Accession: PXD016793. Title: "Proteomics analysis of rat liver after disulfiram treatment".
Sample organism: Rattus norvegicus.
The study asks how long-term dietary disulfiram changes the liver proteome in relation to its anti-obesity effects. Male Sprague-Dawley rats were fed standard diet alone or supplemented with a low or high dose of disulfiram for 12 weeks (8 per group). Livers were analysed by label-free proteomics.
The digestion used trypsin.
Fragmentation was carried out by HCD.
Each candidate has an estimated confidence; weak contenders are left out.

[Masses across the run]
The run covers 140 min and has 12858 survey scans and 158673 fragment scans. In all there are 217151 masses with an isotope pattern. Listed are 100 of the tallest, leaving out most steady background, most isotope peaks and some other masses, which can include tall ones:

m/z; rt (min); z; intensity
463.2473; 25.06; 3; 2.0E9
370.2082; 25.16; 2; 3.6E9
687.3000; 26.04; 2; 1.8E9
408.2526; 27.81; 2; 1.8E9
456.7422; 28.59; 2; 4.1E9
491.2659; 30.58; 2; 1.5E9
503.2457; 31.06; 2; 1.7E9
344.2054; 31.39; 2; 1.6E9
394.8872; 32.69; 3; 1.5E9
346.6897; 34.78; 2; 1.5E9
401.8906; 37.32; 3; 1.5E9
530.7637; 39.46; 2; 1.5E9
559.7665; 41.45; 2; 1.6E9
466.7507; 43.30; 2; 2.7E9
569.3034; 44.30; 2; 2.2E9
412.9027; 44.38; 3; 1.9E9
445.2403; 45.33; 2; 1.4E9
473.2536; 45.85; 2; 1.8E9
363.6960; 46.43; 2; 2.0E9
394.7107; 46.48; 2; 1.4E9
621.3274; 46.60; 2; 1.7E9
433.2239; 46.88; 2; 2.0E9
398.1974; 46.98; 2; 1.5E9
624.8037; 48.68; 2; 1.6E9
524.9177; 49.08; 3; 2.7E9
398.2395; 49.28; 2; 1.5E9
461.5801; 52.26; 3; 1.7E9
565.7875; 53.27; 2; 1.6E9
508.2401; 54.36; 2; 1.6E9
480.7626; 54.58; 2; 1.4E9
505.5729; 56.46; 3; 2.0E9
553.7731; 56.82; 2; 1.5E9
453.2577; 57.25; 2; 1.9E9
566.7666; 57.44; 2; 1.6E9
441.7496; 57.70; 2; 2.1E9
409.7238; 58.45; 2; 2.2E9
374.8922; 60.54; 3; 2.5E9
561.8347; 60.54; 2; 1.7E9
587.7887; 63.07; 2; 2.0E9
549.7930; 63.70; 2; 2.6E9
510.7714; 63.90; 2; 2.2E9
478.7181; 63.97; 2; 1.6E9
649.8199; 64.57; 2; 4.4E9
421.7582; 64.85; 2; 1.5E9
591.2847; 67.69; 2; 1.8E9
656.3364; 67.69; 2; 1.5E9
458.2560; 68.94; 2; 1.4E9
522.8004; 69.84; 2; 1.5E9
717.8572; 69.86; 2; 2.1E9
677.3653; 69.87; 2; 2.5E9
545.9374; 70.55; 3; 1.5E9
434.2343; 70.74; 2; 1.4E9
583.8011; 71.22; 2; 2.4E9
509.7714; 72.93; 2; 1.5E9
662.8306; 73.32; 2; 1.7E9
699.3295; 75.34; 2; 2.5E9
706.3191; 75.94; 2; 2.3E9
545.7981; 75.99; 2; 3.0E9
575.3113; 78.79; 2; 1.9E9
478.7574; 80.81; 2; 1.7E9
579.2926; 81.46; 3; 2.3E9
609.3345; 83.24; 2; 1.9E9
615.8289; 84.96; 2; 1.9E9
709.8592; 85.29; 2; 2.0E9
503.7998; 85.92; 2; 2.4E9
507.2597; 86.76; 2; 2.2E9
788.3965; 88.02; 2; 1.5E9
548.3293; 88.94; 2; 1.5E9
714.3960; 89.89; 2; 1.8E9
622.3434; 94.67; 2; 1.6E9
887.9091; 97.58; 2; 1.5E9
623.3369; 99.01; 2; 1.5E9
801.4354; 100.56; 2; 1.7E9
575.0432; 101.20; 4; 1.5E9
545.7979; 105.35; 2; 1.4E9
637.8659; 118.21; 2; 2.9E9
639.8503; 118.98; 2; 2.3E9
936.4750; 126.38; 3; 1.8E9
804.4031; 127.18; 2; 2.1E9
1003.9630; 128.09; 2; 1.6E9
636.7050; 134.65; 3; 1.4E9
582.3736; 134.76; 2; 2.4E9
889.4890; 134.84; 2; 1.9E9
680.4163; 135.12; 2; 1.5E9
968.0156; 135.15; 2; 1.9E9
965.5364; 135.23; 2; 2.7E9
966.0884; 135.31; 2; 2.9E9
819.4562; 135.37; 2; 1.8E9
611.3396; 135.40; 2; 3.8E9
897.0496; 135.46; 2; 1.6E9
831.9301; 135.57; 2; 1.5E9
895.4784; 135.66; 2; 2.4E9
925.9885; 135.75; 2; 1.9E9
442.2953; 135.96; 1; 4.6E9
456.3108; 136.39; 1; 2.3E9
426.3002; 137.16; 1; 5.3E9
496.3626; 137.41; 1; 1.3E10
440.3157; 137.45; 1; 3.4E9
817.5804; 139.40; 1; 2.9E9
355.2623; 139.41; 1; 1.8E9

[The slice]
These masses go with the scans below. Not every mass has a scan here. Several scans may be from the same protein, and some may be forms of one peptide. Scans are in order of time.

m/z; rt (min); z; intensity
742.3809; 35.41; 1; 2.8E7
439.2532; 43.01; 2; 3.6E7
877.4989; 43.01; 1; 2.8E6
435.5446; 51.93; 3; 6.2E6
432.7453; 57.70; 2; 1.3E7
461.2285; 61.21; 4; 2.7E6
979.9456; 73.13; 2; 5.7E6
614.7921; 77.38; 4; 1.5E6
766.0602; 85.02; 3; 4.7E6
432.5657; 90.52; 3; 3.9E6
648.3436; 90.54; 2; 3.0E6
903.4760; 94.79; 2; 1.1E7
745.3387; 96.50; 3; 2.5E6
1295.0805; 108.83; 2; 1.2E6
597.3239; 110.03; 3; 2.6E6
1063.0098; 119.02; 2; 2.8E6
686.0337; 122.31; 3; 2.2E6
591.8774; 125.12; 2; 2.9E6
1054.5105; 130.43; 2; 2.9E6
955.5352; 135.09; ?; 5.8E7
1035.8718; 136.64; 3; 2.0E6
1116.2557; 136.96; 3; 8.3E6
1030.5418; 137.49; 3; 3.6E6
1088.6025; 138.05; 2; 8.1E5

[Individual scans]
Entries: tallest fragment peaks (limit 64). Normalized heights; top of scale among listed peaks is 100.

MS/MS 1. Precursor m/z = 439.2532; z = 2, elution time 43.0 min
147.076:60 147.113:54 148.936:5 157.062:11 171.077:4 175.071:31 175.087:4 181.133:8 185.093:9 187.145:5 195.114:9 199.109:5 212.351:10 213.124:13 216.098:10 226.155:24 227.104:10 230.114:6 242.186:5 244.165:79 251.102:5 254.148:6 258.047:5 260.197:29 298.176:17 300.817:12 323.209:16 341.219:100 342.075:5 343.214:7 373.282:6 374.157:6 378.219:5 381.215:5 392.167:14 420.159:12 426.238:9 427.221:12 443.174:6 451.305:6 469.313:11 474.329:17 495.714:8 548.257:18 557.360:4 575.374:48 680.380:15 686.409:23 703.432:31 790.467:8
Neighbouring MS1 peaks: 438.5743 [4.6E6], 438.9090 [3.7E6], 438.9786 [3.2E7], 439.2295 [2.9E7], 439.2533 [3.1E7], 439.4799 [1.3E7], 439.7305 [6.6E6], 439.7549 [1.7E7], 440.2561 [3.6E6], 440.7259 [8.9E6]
Matched peaks: 147.113 (y1), 260.197 (y2), 373.282 (y3), 474.329 (y4), 575.374 (y5), 703.432 (y6), 790.467 (y7), 175.071 (b2), 242.186 (y2-H2O), 557.360 (y5-H2O), 686.409 (y6-NH3), 343.214 (y6-H2O++), 157.062 (b2-H2O), 147.076 (a2)
Peptide call: SSQTTLLK [99%]
Source protein: Receptor expression-enhancing protein 6 (Reep6, Q5XI60)

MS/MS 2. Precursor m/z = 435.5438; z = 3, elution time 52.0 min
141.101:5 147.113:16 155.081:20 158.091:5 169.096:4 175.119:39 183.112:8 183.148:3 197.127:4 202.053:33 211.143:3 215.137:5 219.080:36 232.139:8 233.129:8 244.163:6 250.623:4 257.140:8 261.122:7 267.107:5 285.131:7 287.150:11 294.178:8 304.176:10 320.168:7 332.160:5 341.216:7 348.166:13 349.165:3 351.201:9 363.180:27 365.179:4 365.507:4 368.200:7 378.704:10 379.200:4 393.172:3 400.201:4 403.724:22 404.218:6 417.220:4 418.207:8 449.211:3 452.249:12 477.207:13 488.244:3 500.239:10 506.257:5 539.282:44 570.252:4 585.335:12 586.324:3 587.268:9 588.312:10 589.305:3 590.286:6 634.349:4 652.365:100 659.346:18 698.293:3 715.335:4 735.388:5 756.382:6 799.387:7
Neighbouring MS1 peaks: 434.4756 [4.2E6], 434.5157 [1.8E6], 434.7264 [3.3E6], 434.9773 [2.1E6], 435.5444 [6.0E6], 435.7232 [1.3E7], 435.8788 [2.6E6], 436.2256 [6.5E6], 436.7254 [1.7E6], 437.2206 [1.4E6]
Matched peaks: 175.119 (y1), 232.139 (y2), 363.180 (y3), 500.239 (y4), 250.623 (y4++), 587.268 (y5), 715.335 (y6), 365.507 (y9+++), 348.166 (b3), 477.207 (b4), 590.286 (b5), 158.091 (y1-NH3), 570.252 (y5-NH3), 285.131 (y5-H2O++), 698.293 (y6-NH3), 349.165 (y6-H2O++), 183.112 (a2), 320.168 (a3), 449.211 (a4)
Peptide call: [-17.0265]-QVHEIQSHMGR [99%]
Source protein: Golgi SNAP receptor complex member 2 (Gosr2, O35165)
Probably co-isolated: AM[+15.9949]LSTGFK (2+, m/z 435.72): 147.113 (y1), 219.080 (b2), 294.178 (y2), 351.201 (y3), 452.249 (y4), 539.282 (y5), 652.365 (y6)

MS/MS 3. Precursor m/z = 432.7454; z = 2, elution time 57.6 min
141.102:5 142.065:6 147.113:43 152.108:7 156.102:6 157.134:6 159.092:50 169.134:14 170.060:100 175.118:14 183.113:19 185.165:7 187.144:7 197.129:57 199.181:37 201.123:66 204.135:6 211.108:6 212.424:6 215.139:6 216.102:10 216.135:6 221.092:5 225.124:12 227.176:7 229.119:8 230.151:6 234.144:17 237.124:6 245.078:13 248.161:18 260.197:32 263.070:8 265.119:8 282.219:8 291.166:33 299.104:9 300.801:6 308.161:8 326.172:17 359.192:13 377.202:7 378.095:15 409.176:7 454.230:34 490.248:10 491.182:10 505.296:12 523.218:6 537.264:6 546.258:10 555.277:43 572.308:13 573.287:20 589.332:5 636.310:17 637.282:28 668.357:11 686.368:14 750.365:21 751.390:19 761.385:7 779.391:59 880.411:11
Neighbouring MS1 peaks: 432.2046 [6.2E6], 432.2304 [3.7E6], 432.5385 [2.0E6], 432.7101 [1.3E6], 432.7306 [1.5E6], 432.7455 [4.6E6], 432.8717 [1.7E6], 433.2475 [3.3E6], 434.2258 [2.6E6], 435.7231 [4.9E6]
Matched peaks: 147.113 (y1), 204.135 (y2), 291.166 (y3), 454.230 (y4), 201.123 (b2), 183.113 (b2-H2O)
Peptide call: LSPIYSGK [99%]
Source protein: von Willebrand factor (Vwf, F1M957)

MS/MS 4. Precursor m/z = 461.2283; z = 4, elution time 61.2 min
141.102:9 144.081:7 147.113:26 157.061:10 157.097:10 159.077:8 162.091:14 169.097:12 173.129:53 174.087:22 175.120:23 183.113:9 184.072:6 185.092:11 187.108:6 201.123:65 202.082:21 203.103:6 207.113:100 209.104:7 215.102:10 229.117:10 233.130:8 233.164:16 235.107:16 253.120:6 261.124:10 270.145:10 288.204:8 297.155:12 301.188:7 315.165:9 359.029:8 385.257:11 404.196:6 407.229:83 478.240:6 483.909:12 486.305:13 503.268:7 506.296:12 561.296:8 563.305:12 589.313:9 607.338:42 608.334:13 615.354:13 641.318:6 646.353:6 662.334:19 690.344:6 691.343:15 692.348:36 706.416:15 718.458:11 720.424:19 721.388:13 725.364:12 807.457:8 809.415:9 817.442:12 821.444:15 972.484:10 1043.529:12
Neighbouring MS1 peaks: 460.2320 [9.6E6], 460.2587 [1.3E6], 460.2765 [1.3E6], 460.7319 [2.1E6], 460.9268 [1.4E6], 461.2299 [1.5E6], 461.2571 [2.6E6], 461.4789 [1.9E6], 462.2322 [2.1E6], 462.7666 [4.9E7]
Matched peaks: 175.120 (y1), 288.204 (y2), 385.257 (y3), 486.305 (y4), 615.354 (y5), 809.415 (y7), 972.484 (y8), 1043.529 (y9), 641.318 (y11++), 725.364 (y13++), 483.909 (y13+++), 235.107 (b2), 478.240 (y8-NH3++), 207.113 (a2), 270.145 (int. PAT)
Peptide call: SFSAPATHAYGHETPLR [99%]
Source protein: Tensin 1 (Tns1, A0A8I6A656)

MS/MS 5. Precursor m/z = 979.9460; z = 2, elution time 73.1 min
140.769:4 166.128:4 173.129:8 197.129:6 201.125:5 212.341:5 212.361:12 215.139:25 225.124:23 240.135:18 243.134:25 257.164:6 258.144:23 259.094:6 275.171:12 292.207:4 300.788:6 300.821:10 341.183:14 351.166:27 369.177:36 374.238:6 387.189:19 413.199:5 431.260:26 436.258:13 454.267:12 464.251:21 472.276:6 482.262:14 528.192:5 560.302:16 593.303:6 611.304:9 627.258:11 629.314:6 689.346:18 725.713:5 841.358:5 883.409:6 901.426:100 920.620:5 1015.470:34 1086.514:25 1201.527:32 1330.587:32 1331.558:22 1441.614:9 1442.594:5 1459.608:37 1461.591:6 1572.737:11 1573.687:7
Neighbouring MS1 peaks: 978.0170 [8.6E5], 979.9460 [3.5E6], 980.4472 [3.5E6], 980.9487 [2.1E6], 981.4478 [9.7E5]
Matched peaks: 275.171 (y2), 374.238 (y3), 431.260 (y4), 560.302 (y5), 689.346 (y6), 901.426 (y8), 1015.470 (y9), 1086.514 (y10), 1201.527 (y11), 1330.587 (y12), 1459.608 (y13), 243.134 (b2), 387.189 (b4), 629.314 (b6), 258.144 (y2-NH3), 883.409 (y8-H2O), 1441.614 (y13-H2O), 1442.594 (y13-NH3), 225.124 (b2-H2O), 369.177 (b4-H2O), 482.262 (b5-H2O), 611.304 (b6-H2O), 215.139 (a2), 173.129 (int. SL-CO), 201.125 (int. SL), 259.094 (int. EE), 528.192 (int. PDEEG), 627.258 (int. PDEEGV)
Peptide call: ELGSLEEDANPDEEGVQK [99%]
Source protein: Protein canopy homolog 3 (Cnpy3, G3V828)

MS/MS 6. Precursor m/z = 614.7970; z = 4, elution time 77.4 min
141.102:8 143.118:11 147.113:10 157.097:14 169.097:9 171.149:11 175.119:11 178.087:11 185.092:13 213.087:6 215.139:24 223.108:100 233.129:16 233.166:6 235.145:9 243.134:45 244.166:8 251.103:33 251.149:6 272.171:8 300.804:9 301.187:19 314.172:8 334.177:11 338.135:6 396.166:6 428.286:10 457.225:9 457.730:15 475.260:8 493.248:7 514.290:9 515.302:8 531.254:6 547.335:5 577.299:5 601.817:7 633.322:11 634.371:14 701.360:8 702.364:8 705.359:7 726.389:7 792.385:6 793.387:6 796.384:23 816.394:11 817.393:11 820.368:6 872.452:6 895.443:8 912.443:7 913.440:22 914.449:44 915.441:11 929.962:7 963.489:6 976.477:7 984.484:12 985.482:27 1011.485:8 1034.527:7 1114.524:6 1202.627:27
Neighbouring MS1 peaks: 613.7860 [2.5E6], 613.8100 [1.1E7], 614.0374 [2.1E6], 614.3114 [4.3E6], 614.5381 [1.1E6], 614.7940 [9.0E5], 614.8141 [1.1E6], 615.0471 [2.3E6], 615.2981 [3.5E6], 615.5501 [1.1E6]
Matched peaks: 147.113 (y1), 244.166 (y2), 547.335 (y4), 634.371 (y5), 963.489 (y8), 1034.527 (y9), 1202.627 (y11), 601.817 (y11++), 872.452 (y15++), 929.962 (y16++), 1011.485 (y17++), 251.103 (b2), 338.135 (b3), 223.108 (a2)
Peptide call: SYSPYDYQLHPAASNQSFRPK [99%]
Source protein: Tensin 1 (Tns1, A0A8I6A656)

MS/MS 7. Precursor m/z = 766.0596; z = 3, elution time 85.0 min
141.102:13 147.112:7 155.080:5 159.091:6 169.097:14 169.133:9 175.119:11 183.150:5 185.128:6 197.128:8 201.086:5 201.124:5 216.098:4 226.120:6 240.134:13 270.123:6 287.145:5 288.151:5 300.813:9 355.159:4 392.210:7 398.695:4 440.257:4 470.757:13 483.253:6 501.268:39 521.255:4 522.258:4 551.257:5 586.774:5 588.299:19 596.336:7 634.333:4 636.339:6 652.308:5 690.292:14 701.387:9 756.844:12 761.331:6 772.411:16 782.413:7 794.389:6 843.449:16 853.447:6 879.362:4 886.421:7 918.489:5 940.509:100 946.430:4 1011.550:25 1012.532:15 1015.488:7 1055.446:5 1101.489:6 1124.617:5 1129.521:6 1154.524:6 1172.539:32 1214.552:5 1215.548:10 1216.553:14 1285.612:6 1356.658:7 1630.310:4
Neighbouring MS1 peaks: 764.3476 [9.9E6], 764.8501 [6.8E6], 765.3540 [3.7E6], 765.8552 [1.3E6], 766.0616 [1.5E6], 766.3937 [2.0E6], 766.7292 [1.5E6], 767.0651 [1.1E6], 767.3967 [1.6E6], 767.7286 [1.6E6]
Matched peaks: 147.112 (y1), 501.268 (y4), 588.299 (y5), 701.387 (y6), 772.411 (y7), 843.449 (y8), 940.509 (y9), 470.757 (y9++), 1011.550 (y10), 1124.617 (y11), 690.292 (b6), 886.421 (b8), 1101.489 (b11), 551.257 (b11++), 1172.539 (b12), 586.774 (b12++), 1285.612 (b13), 1356.658 (b14), 483.253 (y4-H2O), 1154.524 (b12-H2O), 141.102 (int. AP-CO), 169.097 (int. AP), 169.133 (int. PV-CO), 185.128 (int. AI), 197.128 (int. PV), 201.124 (int. LS), 216.098 (int. SGA), 226.120 (int. PQ), 240.134 (int. APA), 355.159 (int. PQE)
Peptide call: TDKTDEPVSGAAIAPAALSPQEK [99%]
Source protein: Tensin 1 (Tns1, A0A8I6A656)

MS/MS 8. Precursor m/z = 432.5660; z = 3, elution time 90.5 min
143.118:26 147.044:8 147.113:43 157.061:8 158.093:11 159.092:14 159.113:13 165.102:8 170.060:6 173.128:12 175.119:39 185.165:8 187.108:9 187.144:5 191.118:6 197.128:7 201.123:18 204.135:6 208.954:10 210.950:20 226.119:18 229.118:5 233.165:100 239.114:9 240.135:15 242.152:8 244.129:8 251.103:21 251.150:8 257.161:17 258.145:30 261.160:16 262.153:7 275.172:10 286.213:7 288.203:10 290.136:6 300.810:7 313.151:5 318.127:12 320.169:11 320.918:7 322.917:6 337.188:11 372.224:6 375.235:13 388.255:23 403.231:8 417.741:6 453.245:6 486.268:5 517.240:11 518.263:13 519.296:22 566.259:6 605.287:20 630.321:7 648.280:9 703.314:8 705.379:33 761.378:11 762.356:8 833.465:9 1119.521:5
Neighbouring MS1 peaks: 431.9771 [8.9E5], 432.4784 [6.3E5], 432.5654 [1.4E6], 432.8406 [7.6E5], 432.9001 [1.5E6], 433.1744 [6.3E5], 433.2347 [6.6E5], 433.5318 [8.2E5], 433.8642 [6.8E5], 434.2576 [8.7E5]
Matched peaks: 147.113 (y1), 275.172 (y2), 388.255 (y3), 519.296 (y4), 705.379 (y5), 833.465 (y6), 518.263 (y8++), 261.160 (b2), 257.161 (y2-H2O), 258.145 (y2-NH3), 233.165 (a2), 517.240 (int. SDKW), 159.092 (Imm-W)
Peptide call: FLSDKWMLQK [99%]
Source protein: Cystathionine beta-synthase (Cbs, P32232)

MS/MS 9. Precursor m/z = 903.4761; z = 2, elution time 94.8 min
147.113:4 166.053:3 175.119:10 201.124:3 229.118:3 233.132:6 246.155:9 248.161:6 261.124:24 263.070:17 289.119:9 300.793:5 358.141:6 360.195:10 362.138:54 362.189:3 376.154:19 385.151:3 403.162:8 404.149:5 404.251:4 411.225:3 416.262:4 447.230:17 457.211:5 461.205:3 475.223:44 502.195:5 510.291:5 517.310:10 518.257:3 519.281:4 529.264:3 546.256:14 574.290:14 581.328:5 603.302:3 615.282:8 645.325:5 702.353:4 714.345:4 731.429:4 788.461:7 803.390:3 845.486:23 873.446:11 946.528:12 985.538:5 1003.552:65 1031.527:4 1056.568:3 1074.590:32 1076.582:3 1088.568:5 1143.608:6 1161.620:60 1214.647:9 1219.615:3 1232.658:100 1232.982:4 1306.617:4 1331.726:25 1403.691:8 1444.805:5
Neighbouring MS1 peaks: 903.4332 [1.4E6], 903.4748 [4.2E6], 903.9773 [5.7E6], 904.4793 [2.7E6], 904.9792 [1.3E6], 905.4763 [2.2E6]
Matched peaks: 175.119 (y1), 246.155 (y2), 416.262 (y4), 517.310 (y5), 788.461 (y8), 845.486 (y9), 946.528 (y10), 1003.552 (y11), 1074.590 (y12), 1161.620 (y13), 1232.658 (y14), 1331.726 (y15), 1444.805 (y16), 362.138 (b3), 475.223 (b4), 574.290 (b5), 645.325 (b6), 803.390 (b8), 985.538 (y11-H2O), 1056.568 (y12-H2O), 1143.608 (y13-H2O), 1214.647 (y14-H2O), 411.225 (b4-CH4SO), 457.211 (b4-H2O), 510.291 (b5-CH4SO), 581.328 (b6-CH4SO), 714.345 (b7-H2O), 447.230 (a4), 233.132 (int. M[+15.9949]L-CO), 261.124 (int. M[+15.9949]L), 263.070 (int. DM[+15.9949]), 360.195 (int. M[+15.9949]LV), 376.154 (int. DM[+15.9949]L)
Peptide call: VDM[+15.9949]LVASAGTGGTITGIAR [99%]
Source protein: Cystathionine beta-synthase (Cbs, P32232)

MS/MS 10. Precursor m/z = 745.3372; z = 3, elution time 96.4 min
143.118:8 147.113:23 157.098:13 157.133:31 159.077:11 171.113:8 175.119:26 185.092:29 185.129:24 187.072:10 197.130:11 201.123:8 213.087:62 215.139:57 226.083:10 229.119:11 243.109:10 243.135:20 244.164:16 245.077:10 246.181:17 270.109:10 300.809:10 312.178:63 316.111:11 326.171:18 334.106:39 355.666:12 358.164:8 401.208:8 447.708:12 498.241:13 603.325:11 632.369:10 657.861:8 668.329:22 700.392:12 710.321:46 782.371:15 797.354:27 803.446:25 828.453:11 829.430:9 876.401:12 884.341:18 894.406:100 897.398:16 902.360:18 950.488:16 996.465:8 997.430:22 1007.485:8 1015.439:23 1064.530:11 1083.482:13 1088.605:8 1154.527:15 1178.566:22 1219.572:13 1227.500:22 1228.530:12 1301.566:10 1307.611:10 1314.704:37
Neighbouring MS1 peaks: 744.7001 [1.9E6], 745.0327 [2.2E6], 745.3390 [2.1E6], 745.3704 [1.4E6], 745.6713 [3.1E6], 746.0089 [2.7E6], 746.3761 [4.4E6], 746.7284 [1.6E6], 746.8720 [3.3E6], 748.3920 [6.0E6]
Matched peaks: 175.119 (y1), 312.178 (y2), 498.241 (y4), 710.321 (y6), 355.666 (y6++), 797.354 (y7), 894.406 (y8), 447.708 (y8++), 1007.485 (y9), 1219.572 (y11), 171.113 (b2), 902.360 (b8), 1015.439 (b9), 876.401 (y8-H2O), 884.341 (b8-H2O), 997.430 (b9-H2O), 143.118 (a2), 270.109 (int. GPD), 326.171 (int. LPD)
Peptide call: IGPDC[+57.0215]EETLPDLPSPDADHR [99%]
Source protein: Centromere/kinetochore protein zw10 homolog (Zw10, Q4V8C2)

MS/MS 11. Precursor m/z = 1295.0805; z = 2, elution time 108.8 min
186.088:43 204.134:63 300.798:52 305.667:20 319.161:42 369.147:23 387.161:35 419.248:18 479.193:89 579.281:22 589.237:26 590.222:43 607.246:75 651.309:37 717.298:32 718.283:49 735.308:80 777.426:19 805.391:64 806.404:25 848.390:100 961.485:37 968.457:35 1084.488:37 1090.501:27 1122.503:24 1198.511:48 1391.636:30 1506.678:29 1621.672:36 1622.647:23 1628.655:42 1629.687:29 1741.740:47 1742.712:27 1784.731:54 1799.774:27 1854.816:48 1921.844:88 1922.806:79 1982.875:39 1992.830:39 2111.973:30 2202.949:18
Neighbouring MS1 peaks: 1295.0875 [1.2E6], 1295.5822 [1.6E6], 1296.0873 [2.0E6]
Matched peaks: 204.134 (y2), 319.161 (y3), 479.193 (y4), 607.246 (y5), 735.308 (y6), 848.390 (y7), 961.485 (y8), 1090.501 (y9), 1391.636 (y12), 1506.678 (y13), 1621.672 (y14), 1784.731 (y15), 1921.844 (y16), 1992.830 (y17), 186.088 (b2), 387.161 (b4), 805.391 (b8), 968.457 (b9), 1198.511 (b11), 1628.655 (b15), 1741.740 (b16), 1854.816 (b17), 1982.875 (b18), 589.237 (y5-H2O), 590.222 (y5-NH3), 717.298 (y6-H2O), 718.283 (y6-NH3), 369.147 (b4-H2O), 579.281 (b6-H2O), 651.309 (b7-NH3)
Peptide call: NASNPLAHYDDTAEEILQQC[+57.0215]DGK [99%]
Source protein: Cystathionine beta-synthase (Cbs, P32232)

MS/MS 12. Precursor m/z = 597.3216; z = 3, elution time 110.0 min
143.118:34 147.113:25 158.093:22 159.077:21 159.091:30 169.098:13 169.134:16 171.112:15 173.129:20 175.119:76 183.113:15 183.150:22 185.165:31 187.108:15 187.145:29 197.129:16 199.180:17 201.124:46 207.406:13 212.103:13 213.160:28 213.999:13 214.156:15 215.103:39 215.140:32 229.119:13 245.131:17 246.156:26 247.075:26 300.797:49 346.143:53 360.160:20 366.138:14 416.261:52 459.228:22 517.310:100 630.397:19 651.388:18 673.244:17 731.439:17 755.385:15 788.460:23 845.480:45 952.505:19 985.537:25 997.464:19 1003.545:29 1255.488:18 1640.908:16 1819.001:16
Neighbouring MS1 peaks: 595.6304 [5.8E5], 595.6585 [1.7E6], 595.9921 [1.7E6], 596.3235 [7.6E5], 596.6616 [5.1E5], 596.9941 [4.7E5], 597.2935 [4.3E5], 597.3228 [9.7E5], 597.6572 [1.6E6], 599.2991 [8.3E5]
Compared with scan 9, the neutral mass is about 15.99 Da lighter. The peaks in common include that scan's y1, y2, y4, y5, y8, y9 and y11. Shifted by that mass: that scan's b3 to 346.143, b4 to 459.228.
Matched peaks: 175.119 (y1), 246.156 (y2), 416.261 (y4), 517.310 (y5), 630.397 (y6), 731.439 (y7), 788.460 (y8), 845.480 (y9), 1003.545 (y11), 215.103 (b2), 346.143 (b3), 459.228 (b4), 158.093 (y1-NH3), 985.537 (y11-H2O), 187.108 (a2), 143.118 (int. VA-CO), 159.077 (int. AS), 171.112 (int. VA), 185.165 (int. LV-CO), 187.145 (int. TI-CO), 197.129 (int. TI-H2O), 213.160 (int. LV), 215.140 (int. TI), 245.131 (int. ML), 247.075 (int. DM), 360.160 (int. DML)
Peptide call: VDMLVASAGTGGTITGIAR [99%]
Source protein: Cystathionine beta-synthase (Cbs, P32232)

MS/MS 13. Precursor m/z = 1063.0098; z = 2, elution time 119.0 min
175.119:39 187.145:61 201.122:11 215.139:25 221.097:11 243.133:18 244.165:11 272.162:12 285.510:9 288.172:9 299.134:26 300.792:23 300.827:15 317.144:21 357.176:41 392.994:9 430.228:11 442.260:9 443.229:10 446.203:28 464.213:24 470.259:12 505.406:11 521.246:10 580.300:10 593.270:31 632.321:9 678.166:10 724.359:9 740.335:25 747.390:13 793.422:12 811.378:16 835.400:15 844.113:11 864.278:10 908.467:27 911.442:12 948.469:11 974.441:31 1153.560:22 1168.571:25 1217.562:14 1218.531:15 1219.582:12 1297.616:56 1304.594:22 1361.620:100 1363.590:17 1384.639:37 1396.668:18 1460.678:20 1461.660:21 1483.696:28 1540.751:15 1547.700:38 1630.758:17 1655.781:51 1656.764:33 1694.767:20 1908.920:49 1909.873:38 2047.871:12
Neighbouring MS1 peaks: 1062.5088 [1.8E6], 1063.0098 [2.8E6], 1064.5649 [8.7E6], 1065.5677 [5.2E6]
Matched peaks: 175.119 (y1), 593.270 (y5), 740.335 (y6), 811.378 (y7), 974.441 (y8), 1217.562 (y11), 1304.594 (y12), 1361.620 (y13), 1460.678 (y14), 1547.700 (y15), 1694.767 (y16), 201.122 (b2), 430.228 (b5), 1153.560 (y11-CH4SO), 1297.616 (y13-CH4SO), 317.144 (int. SGTA)
Peptide call: ISGTAFSVGSGSVYAFGVM[+15.9949]DR picked at isotope +1 [99%]
Source protein: Proteasome subunit beta type-5 (Psmb5, P28075)

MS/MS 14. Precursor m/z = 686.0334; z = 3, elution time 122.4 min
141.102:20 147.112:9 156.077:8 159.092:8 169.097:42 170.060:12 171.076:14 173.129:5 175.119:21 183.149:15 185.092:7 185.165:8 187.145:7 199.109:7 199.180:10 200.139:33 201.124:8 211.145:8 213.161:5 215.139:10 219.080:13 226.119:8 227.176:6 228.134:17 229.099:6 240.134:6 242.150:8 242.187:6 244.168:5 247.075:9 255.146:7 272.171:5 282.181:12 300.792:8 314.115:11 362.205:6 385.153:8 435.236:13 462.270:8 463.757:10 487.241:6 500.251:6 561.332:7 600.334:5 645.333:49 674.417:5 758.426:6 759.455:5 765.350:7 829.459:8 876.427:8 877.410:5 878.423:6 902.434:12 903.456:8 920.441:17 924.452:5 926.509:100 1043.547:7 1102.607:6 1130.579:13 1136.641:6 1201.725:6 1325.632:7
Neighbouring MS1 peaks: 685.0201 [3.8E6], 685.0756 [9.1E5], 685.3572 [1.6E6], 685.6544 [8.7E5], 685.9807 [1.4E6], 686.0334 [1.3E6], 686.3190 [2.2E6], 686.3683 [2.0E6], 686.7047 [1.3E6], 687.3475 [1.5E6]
Matched peaks: 175.119 (y1), 272.171 (y2), 645.333 (y5), 758.426 (y6), 829.459 (y7), 926.509 (y8), 463.757 (y8++), 1136.641 (y10), 185.092 (b2), 920.441 (b9), 1130.579 (b11), 255.146 (y2-NH3), 902.434 (b9-H2O), 500.251 (b10-H2O++), 282.181 (int. IPA), 435.236 (int. SPHL)
Peptide call: PSPHLSAETPIPALPEFPR [90%]
Source protein: Tensin 1 (Tns1, A0A8I6A656)

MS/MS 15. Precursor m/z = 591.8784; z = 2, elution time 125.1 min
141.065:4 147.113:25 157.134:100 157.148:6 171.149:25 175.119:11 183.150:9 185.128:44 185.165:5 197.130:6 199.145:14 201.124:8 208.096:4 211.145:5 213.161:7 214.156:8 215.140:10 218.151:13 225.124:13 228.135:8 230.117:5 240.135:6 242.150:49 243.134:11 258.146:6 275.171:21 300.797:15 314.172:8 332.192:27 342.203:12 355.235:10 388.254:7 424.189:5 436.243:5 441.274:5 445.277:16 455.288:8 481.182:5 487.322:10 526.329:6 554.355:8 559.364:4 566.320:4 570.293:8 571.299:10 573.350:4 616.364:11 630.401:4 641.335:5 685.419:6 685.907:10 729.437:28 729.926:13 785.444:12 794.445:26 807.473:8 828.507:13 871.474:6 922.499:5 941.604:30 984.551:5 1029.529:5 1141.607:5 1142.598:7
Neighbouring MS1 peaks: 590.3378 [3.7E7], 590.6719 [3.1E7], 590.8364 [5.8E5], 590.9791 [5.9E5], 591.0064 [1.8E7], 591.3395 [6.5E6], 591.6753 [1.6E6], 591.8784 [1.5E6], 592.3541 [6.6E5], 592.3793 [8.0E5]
Matched peaks: 147.113 (y1), 275.171 (y2), 388.254 (y3), 487.322 (y4), 616.364 (y5), 828.507 (y7), 941.604 (y8), 242.150 (b2), 355.235 (b3), 258.146 (y2-NH3), 526.329 (y9-H2O++), 225.124 (b2-NH3), 214.156 (a2), 342.203 (int. VLE), 455.288 (int. LVLE)
Peptide call: IQLVLEVLQK [99%]
Source protein: Centromere/kinetochore protein zw10 homolog (Zw10, Q4V8C2)

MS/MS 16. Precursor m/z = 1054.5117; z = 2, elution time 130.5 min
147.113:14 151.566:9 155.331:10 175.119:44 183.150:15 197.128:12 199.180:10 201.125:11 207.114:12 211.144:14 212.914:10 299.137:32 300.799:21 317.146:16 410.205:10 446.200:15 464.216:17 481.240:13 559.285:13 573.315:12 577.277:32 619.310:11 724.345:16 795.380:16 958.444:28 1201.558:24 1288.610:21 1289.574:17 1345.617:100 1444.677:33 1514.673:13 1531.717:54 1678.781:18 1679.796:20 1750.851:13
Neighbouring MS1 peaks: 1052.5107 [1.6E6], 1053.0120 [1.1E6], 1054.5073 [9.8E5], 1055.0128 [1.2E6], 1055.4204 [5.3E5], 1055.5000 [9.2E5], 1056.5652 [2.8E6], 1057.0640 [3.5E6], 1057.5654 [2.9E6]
Matched peaks: 175.119 (y1), 577.277 (y5), 724.345 (y6), 795.380 (y7), 958.444 (y8), 1201.558 (y11), 1288.610 (y12), 1345.617 (y13), 1444.677 (y14), 1678.781 (y16), 201.125 (b2), 1531.717 (b16), 1514.673 (y15-NH3), 559.285 (b6-H2O), 317.146 (int. SGTA), 481.240 (int. VYAF), 1679.796 (y16 13C)
Peptide call: ISGTAFSVGSGSVYAFGVMDR [99%]
Source protein: Proteasome subunit beta type-5 (Psmb5, P28075)

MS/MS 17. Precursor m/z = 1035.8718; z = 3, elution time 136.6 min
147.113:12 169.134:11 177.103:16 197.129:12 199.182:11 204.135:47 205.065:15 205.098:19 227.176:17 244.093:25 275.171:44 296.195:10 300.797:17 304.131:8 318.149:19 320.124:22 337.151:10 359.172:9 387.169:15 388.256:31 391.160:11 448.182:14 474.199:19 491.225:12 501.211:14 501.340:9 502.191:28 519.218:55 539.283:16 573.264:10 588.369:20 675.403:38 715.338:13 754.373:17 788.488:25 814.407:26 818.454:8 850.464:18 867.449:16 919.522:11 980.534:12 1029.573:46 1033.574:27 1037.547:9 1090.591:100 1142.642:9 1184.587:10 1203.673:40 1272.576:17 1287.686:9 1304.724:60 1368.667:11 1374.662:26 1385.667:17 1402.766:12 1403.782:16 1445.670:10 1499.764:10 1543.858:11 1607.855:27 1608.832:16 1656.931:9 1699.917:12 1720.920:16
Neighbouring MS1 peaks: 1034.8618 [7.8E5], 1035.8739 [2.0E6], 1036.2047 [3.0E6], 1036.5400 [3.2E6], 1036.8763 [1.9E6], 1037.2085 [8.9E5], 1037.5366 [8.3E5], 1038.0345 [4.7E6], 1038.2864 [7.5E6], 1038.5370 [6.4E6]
Matched peaks: 147.113 (y1), 204.135 (y2), 275.171 (y3), 388.256 (y4), 501.340 (y5), 588.369 (y6), 675.403 (y7), 788.488 (y8), 919.522 (y9), 1033.574 (y10), 1090.591 (y11), 1203.673 (y12), 1304.724 (y13), 1403.782 (y14), 1607.855 (y16), 1720.920 (y17), 205.098 (b2), 320.124 (b3), 448.182 (b4), 519.218 (b5), 715.338 (b7), 814.407 (b8), 1272.576 (b13), 1385.667 (b14), 1287.686 (y13-NH3), 1543.858 (y16-CH4SO), 1656.931 (y17-CH4SO), 501.211 (b5-H2O), 502.191 (b5-NH3), 177.103 (a2), 491.225 (a5), 169.134 (int. PV-CO), 197.129 (int. PV), 199.182 (int. IL-CO), 205.065 (int. GM[+15.9949]), 227.176 (int. IL), 244.093 (int. DQ), 296.195 (int. PVV), 304.131 (int. GM[+15.9949]V), 318.149 (int. LGM[+15.9949]), 359.172 (int. NML), 391.160 (int. FDQ), 539.283 (int. PVVNE)
Peptide call: GFDQAPVVNESGAILGM[+15.9949]VTLGNMLSSLLAGK [99%]
Source protein: Cystathionine beta-synthase (Cbs, P32232)

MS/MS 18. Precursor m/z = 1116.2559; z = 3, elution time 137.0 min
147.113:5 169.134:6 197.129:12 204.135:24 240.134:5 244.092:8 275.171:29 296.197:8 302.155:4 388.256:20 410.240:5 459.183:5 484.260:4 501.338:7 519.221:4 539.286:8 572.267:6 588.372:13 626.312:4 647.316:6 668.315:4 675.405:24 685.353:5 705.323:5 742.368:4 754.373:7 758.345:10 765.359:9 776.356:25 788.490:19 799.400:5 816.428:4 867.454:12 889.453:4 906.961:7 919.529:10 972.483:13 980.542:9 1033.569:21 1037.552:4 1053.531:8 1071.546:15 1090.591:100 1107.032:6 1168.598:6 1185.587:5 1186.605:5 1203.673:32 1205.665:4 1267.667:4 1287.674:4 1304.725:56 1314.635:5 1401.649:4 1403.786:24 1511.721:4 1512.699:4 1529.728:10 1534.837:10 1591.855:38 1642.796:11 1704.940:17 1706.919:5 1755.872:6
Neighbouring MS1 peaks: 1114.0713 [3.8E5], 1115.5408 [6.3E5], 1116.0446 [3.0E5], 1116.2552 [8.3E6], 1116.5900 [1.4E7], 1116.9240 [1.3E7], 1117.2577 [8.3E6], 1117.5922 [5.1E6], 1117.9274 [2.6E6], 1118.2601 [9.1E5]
Relative to scan 17, this peptide measures about 241.15 Da heavier. The peaks in common include that scan's y7, y8, y9, y10, y11, y12, y13 and y14.
Matched peaks: 147.113 (y1), 204.135 (y2), 275.171 (y3), 388.256 (y4), 501.338 (y5), 588.372 (y6), 675.405 (y7), 788.490 (y8), 919.529 (y9), 1033.569 (y10), 1090.591 (y11), 1203.673 (y12), 1304.725 (y13), 1403.786 (y14), 1534.837 (y15), 1591.855 (y16), 1704.940 (y17), 705.323 (b6), 776.356 (b7), 972.483 (b9), 1071.546 (b10), 1185.587 (b11), 1314.635 (b12), 1401.649 (b13), 1529.728 (b15), 765.359 (b15++), 1642.796 (b16), 1755.872 (b17), 906.961 (b18++), 240.134 (b2-H2O), 758.345 (b7-H2O), 1053.531 (b10-H2O), 1511.721 (b15-H2O), 1512.699 (b15-NH3), 169.134 (int. PV-CO), 197.129 (int. PV), 244.092 (int. DQ), 296.197 (int. PVV), 302.155 (int. LGM), 410.240 (int. PVVN), 539.286 (int. PVVNE), 626.312 (int. PVVNES)
Peptide call: EKGFDQAPVVNESGAILGMVTLGNMLSSLLAGK [99%]
Source protein: Cystathionine beta-synthase (Cbs, P32232)

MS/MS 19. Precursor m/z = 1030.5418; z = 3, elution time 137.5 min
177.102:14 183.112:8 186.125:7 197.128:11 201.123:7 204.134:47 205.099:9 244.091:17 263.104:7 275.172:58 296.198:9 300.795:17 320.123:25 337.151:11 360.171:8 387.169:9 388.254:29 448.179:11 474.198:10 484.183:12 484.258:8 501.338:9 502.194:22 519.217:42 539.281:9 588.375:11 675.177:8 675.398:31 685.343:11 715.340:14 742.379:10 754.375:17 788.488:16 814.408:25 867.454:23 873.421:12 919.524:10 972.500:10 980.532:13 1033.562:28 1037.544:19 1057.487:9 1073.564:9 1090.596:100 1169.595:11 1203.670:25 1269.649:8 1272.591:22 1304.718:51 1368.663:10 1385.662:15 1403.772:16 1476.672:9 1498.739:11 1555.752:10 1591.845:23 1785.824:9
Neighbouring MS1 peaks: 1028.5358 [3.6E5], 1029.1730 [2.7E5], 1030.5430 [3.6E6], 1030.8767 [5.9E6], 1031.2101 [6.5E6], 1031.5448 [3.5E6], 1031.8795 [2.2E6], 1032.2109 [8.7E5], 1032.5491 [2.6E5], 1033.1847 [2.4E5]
Compared with scan 17, this peptide measures about 15.99 Da lighter. Shared peaks include that scan's y7, y8, y9, y10, y11, y12, y13 and y14. Moved by the same mass: that scan's y16 to 1591.845.
Matched peaks: 204.134 (y2), 275.172 (y3), 388.254 (y4), 501.338 (y5), 588.375 (y6), 675.398 (y7), 788.488 (y8), 919.524 (y9), 1033.562 (y10), 1090.596 (y11), 1203.670 (y12), 1304.718 (y13), 1403.772 (y14), 1591.845 (y16), 205.099 (b2), 320.123 (b3), 448.179 (b4), 519.217 (b5), 715.340 (b7), 814.408 (b8), 1057.487 (b10), 1272.591 (b13), 1385.662 (b14), 1498.739 (b15), 1555.752 (b16), 1073.564 (y11-NH3), 502.194 (b5-NH3), 1368.663 (b14-NH3), 177.102 (a2), 183.112 (int. VT-H2O), 197.128 (int. PV), 201.123 (int. VT), 244.091 (int. DQ), 296.198 (int. PVV), 539.281 (int. PVVNE)
Peptide call: GFDQAPVVNESGAILGMVTLGNMLSSLLAGK [99%]
Source protein: Cystathionine beta-synthase (Cbs, P32232)

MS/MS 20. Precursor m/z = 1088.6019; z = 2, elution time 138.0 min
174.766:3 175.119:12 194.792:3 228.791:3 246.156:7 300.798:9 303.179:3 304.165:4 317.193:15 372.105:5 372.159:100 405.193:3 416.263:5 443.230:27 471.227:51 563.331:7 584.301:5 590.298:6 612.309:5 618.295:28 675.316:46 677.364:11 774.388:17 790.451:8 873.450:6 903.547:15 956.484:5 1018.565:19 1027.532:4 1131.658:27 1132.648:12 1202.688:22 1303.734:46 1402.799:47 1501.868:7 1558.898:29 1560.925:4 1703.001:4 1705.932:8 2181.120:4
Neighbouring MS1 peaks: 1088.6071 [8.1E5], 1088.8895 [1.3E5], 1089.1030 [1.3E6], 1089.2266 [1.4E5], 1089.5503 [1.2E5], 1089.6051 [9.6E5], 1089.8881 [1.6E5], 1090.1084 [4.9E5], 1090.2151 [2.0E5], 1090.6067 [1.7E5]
Matched peaks: 175.119 (y1), 246.156 (y2), 317.193 (y3), 416.263 (y4), 563.331 (y5), 677.364 (y6), 790.451 (y7), 903.547 (y8), 1018.565 (y9), 1131.658 (y10), 1202.688 (y11), 1303.734 (y12), 1402.799 (y13), 1501.868 (y14), 1558.898 (y15), 372.159 (b3), 471.227 (b4), 618.295 (b5), 675.316 (b6), 774.388 (b7), 873.450 (b8), 956.484 (b9-H2O), 1027.532 (b10-H2O), 443.230 (a4), 590.298 (a5), 304.165 (int. VFG)
Peptide call: [-17.0265]-QLM[+15.9949]VFGVVTAIDLLNFVAAR [90%]
Source protein: Cystathionine beta-synthase (Cbs, P32232)

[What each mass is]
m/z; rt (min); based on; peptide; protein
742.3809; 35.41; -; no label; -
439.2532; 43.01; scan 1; SSQTTLLK; Reep6
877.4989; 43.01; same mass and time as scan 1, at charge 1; SSQTTLLK; Reep6
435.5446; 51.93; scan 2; [-17.0265]-QVHEIQSHMGR; Gosr2
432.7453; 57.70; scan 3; LSPIYSGK; Vwf
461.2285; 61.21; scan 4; SFSAPATHAYGHETPLR; Tns1
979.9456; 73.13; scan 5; ELGSLEEDANPDEEGVQK; Cnpy3
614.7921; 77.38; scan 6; SYSPYDYQLHPAASNQSFRPK; Tns1
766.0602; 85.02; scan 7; TDKTDEPVSGAAIAPAALSPQEK; Tns1
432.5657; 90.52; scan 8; FLSDKWMLQK; Cbs
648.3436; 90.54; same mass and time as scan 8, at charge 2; FLSDKWMLQK; Cbs
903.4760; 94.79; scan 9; VDM[+15.9949]LVASAGTGGTITGIAR; Cbs
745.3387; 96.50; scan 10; IGPDC[+57.0215]EETLPDLPSPDADHR; Zw10
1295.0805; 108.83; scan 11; NASNPLAHYDDTAEEILQQC[+57.0215]DGK; Cbs
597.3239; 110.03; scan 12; VDMLVASAGTGGTITGIAR; Cbs
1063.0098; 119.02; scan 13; ISGTAFSVGSGSVYAFGVM[+15.9949]DR picked at isotope +1; Psmb5
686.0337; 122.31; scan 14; PSPHLSAETPIPALPEFPR; Tns1
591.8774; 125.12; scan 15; IQLVLEVLQK; Zw10
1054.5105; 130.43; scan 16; ISGTAFSVGSGSVYAFGVMDR; Psmb5
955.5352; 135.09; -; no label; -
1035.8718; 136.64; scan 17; GFDQAPVVNESGAILGM[+15.9949]VTLGNMLSSLLAGK; Cbs
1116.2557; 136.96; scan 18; EKGFDQAPVVNESGAILGMVTLGNMLSSLLAGK; Cbs
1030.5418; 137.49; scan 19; GFDQAPVVNESGAILGMVTLGNMLSSLLAGK; Cbs
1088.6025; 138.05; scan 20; [-17.0265]-QLM[+15.9949]VFGVVTAIDLLNFVAAR; Cbs

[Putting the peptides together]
- Scans 4, 6, 7 and 14: 4 peptides of Tensin 1 (Tns1, A0A8I6A656). These scans cover residues 588-610, 865-883, 969-989 and 1227-1243 of its 1916 residues.
- Scans 8, 9, 11, 12, 17, 18, 19 and 20: 6 peptides of Cystathionine beta-synthase (Cbs, P32232). These scans cover residues 222-263, 382-391, 436-468 and 537-556 of its 561 residues.
- Scans 10 and 15: 2 peptides of Centromere/kinetochore protein zw10 homolog (Zw10, Q4V8C2). These scans cover residues 295-304 and 424-443 of its 777 residues.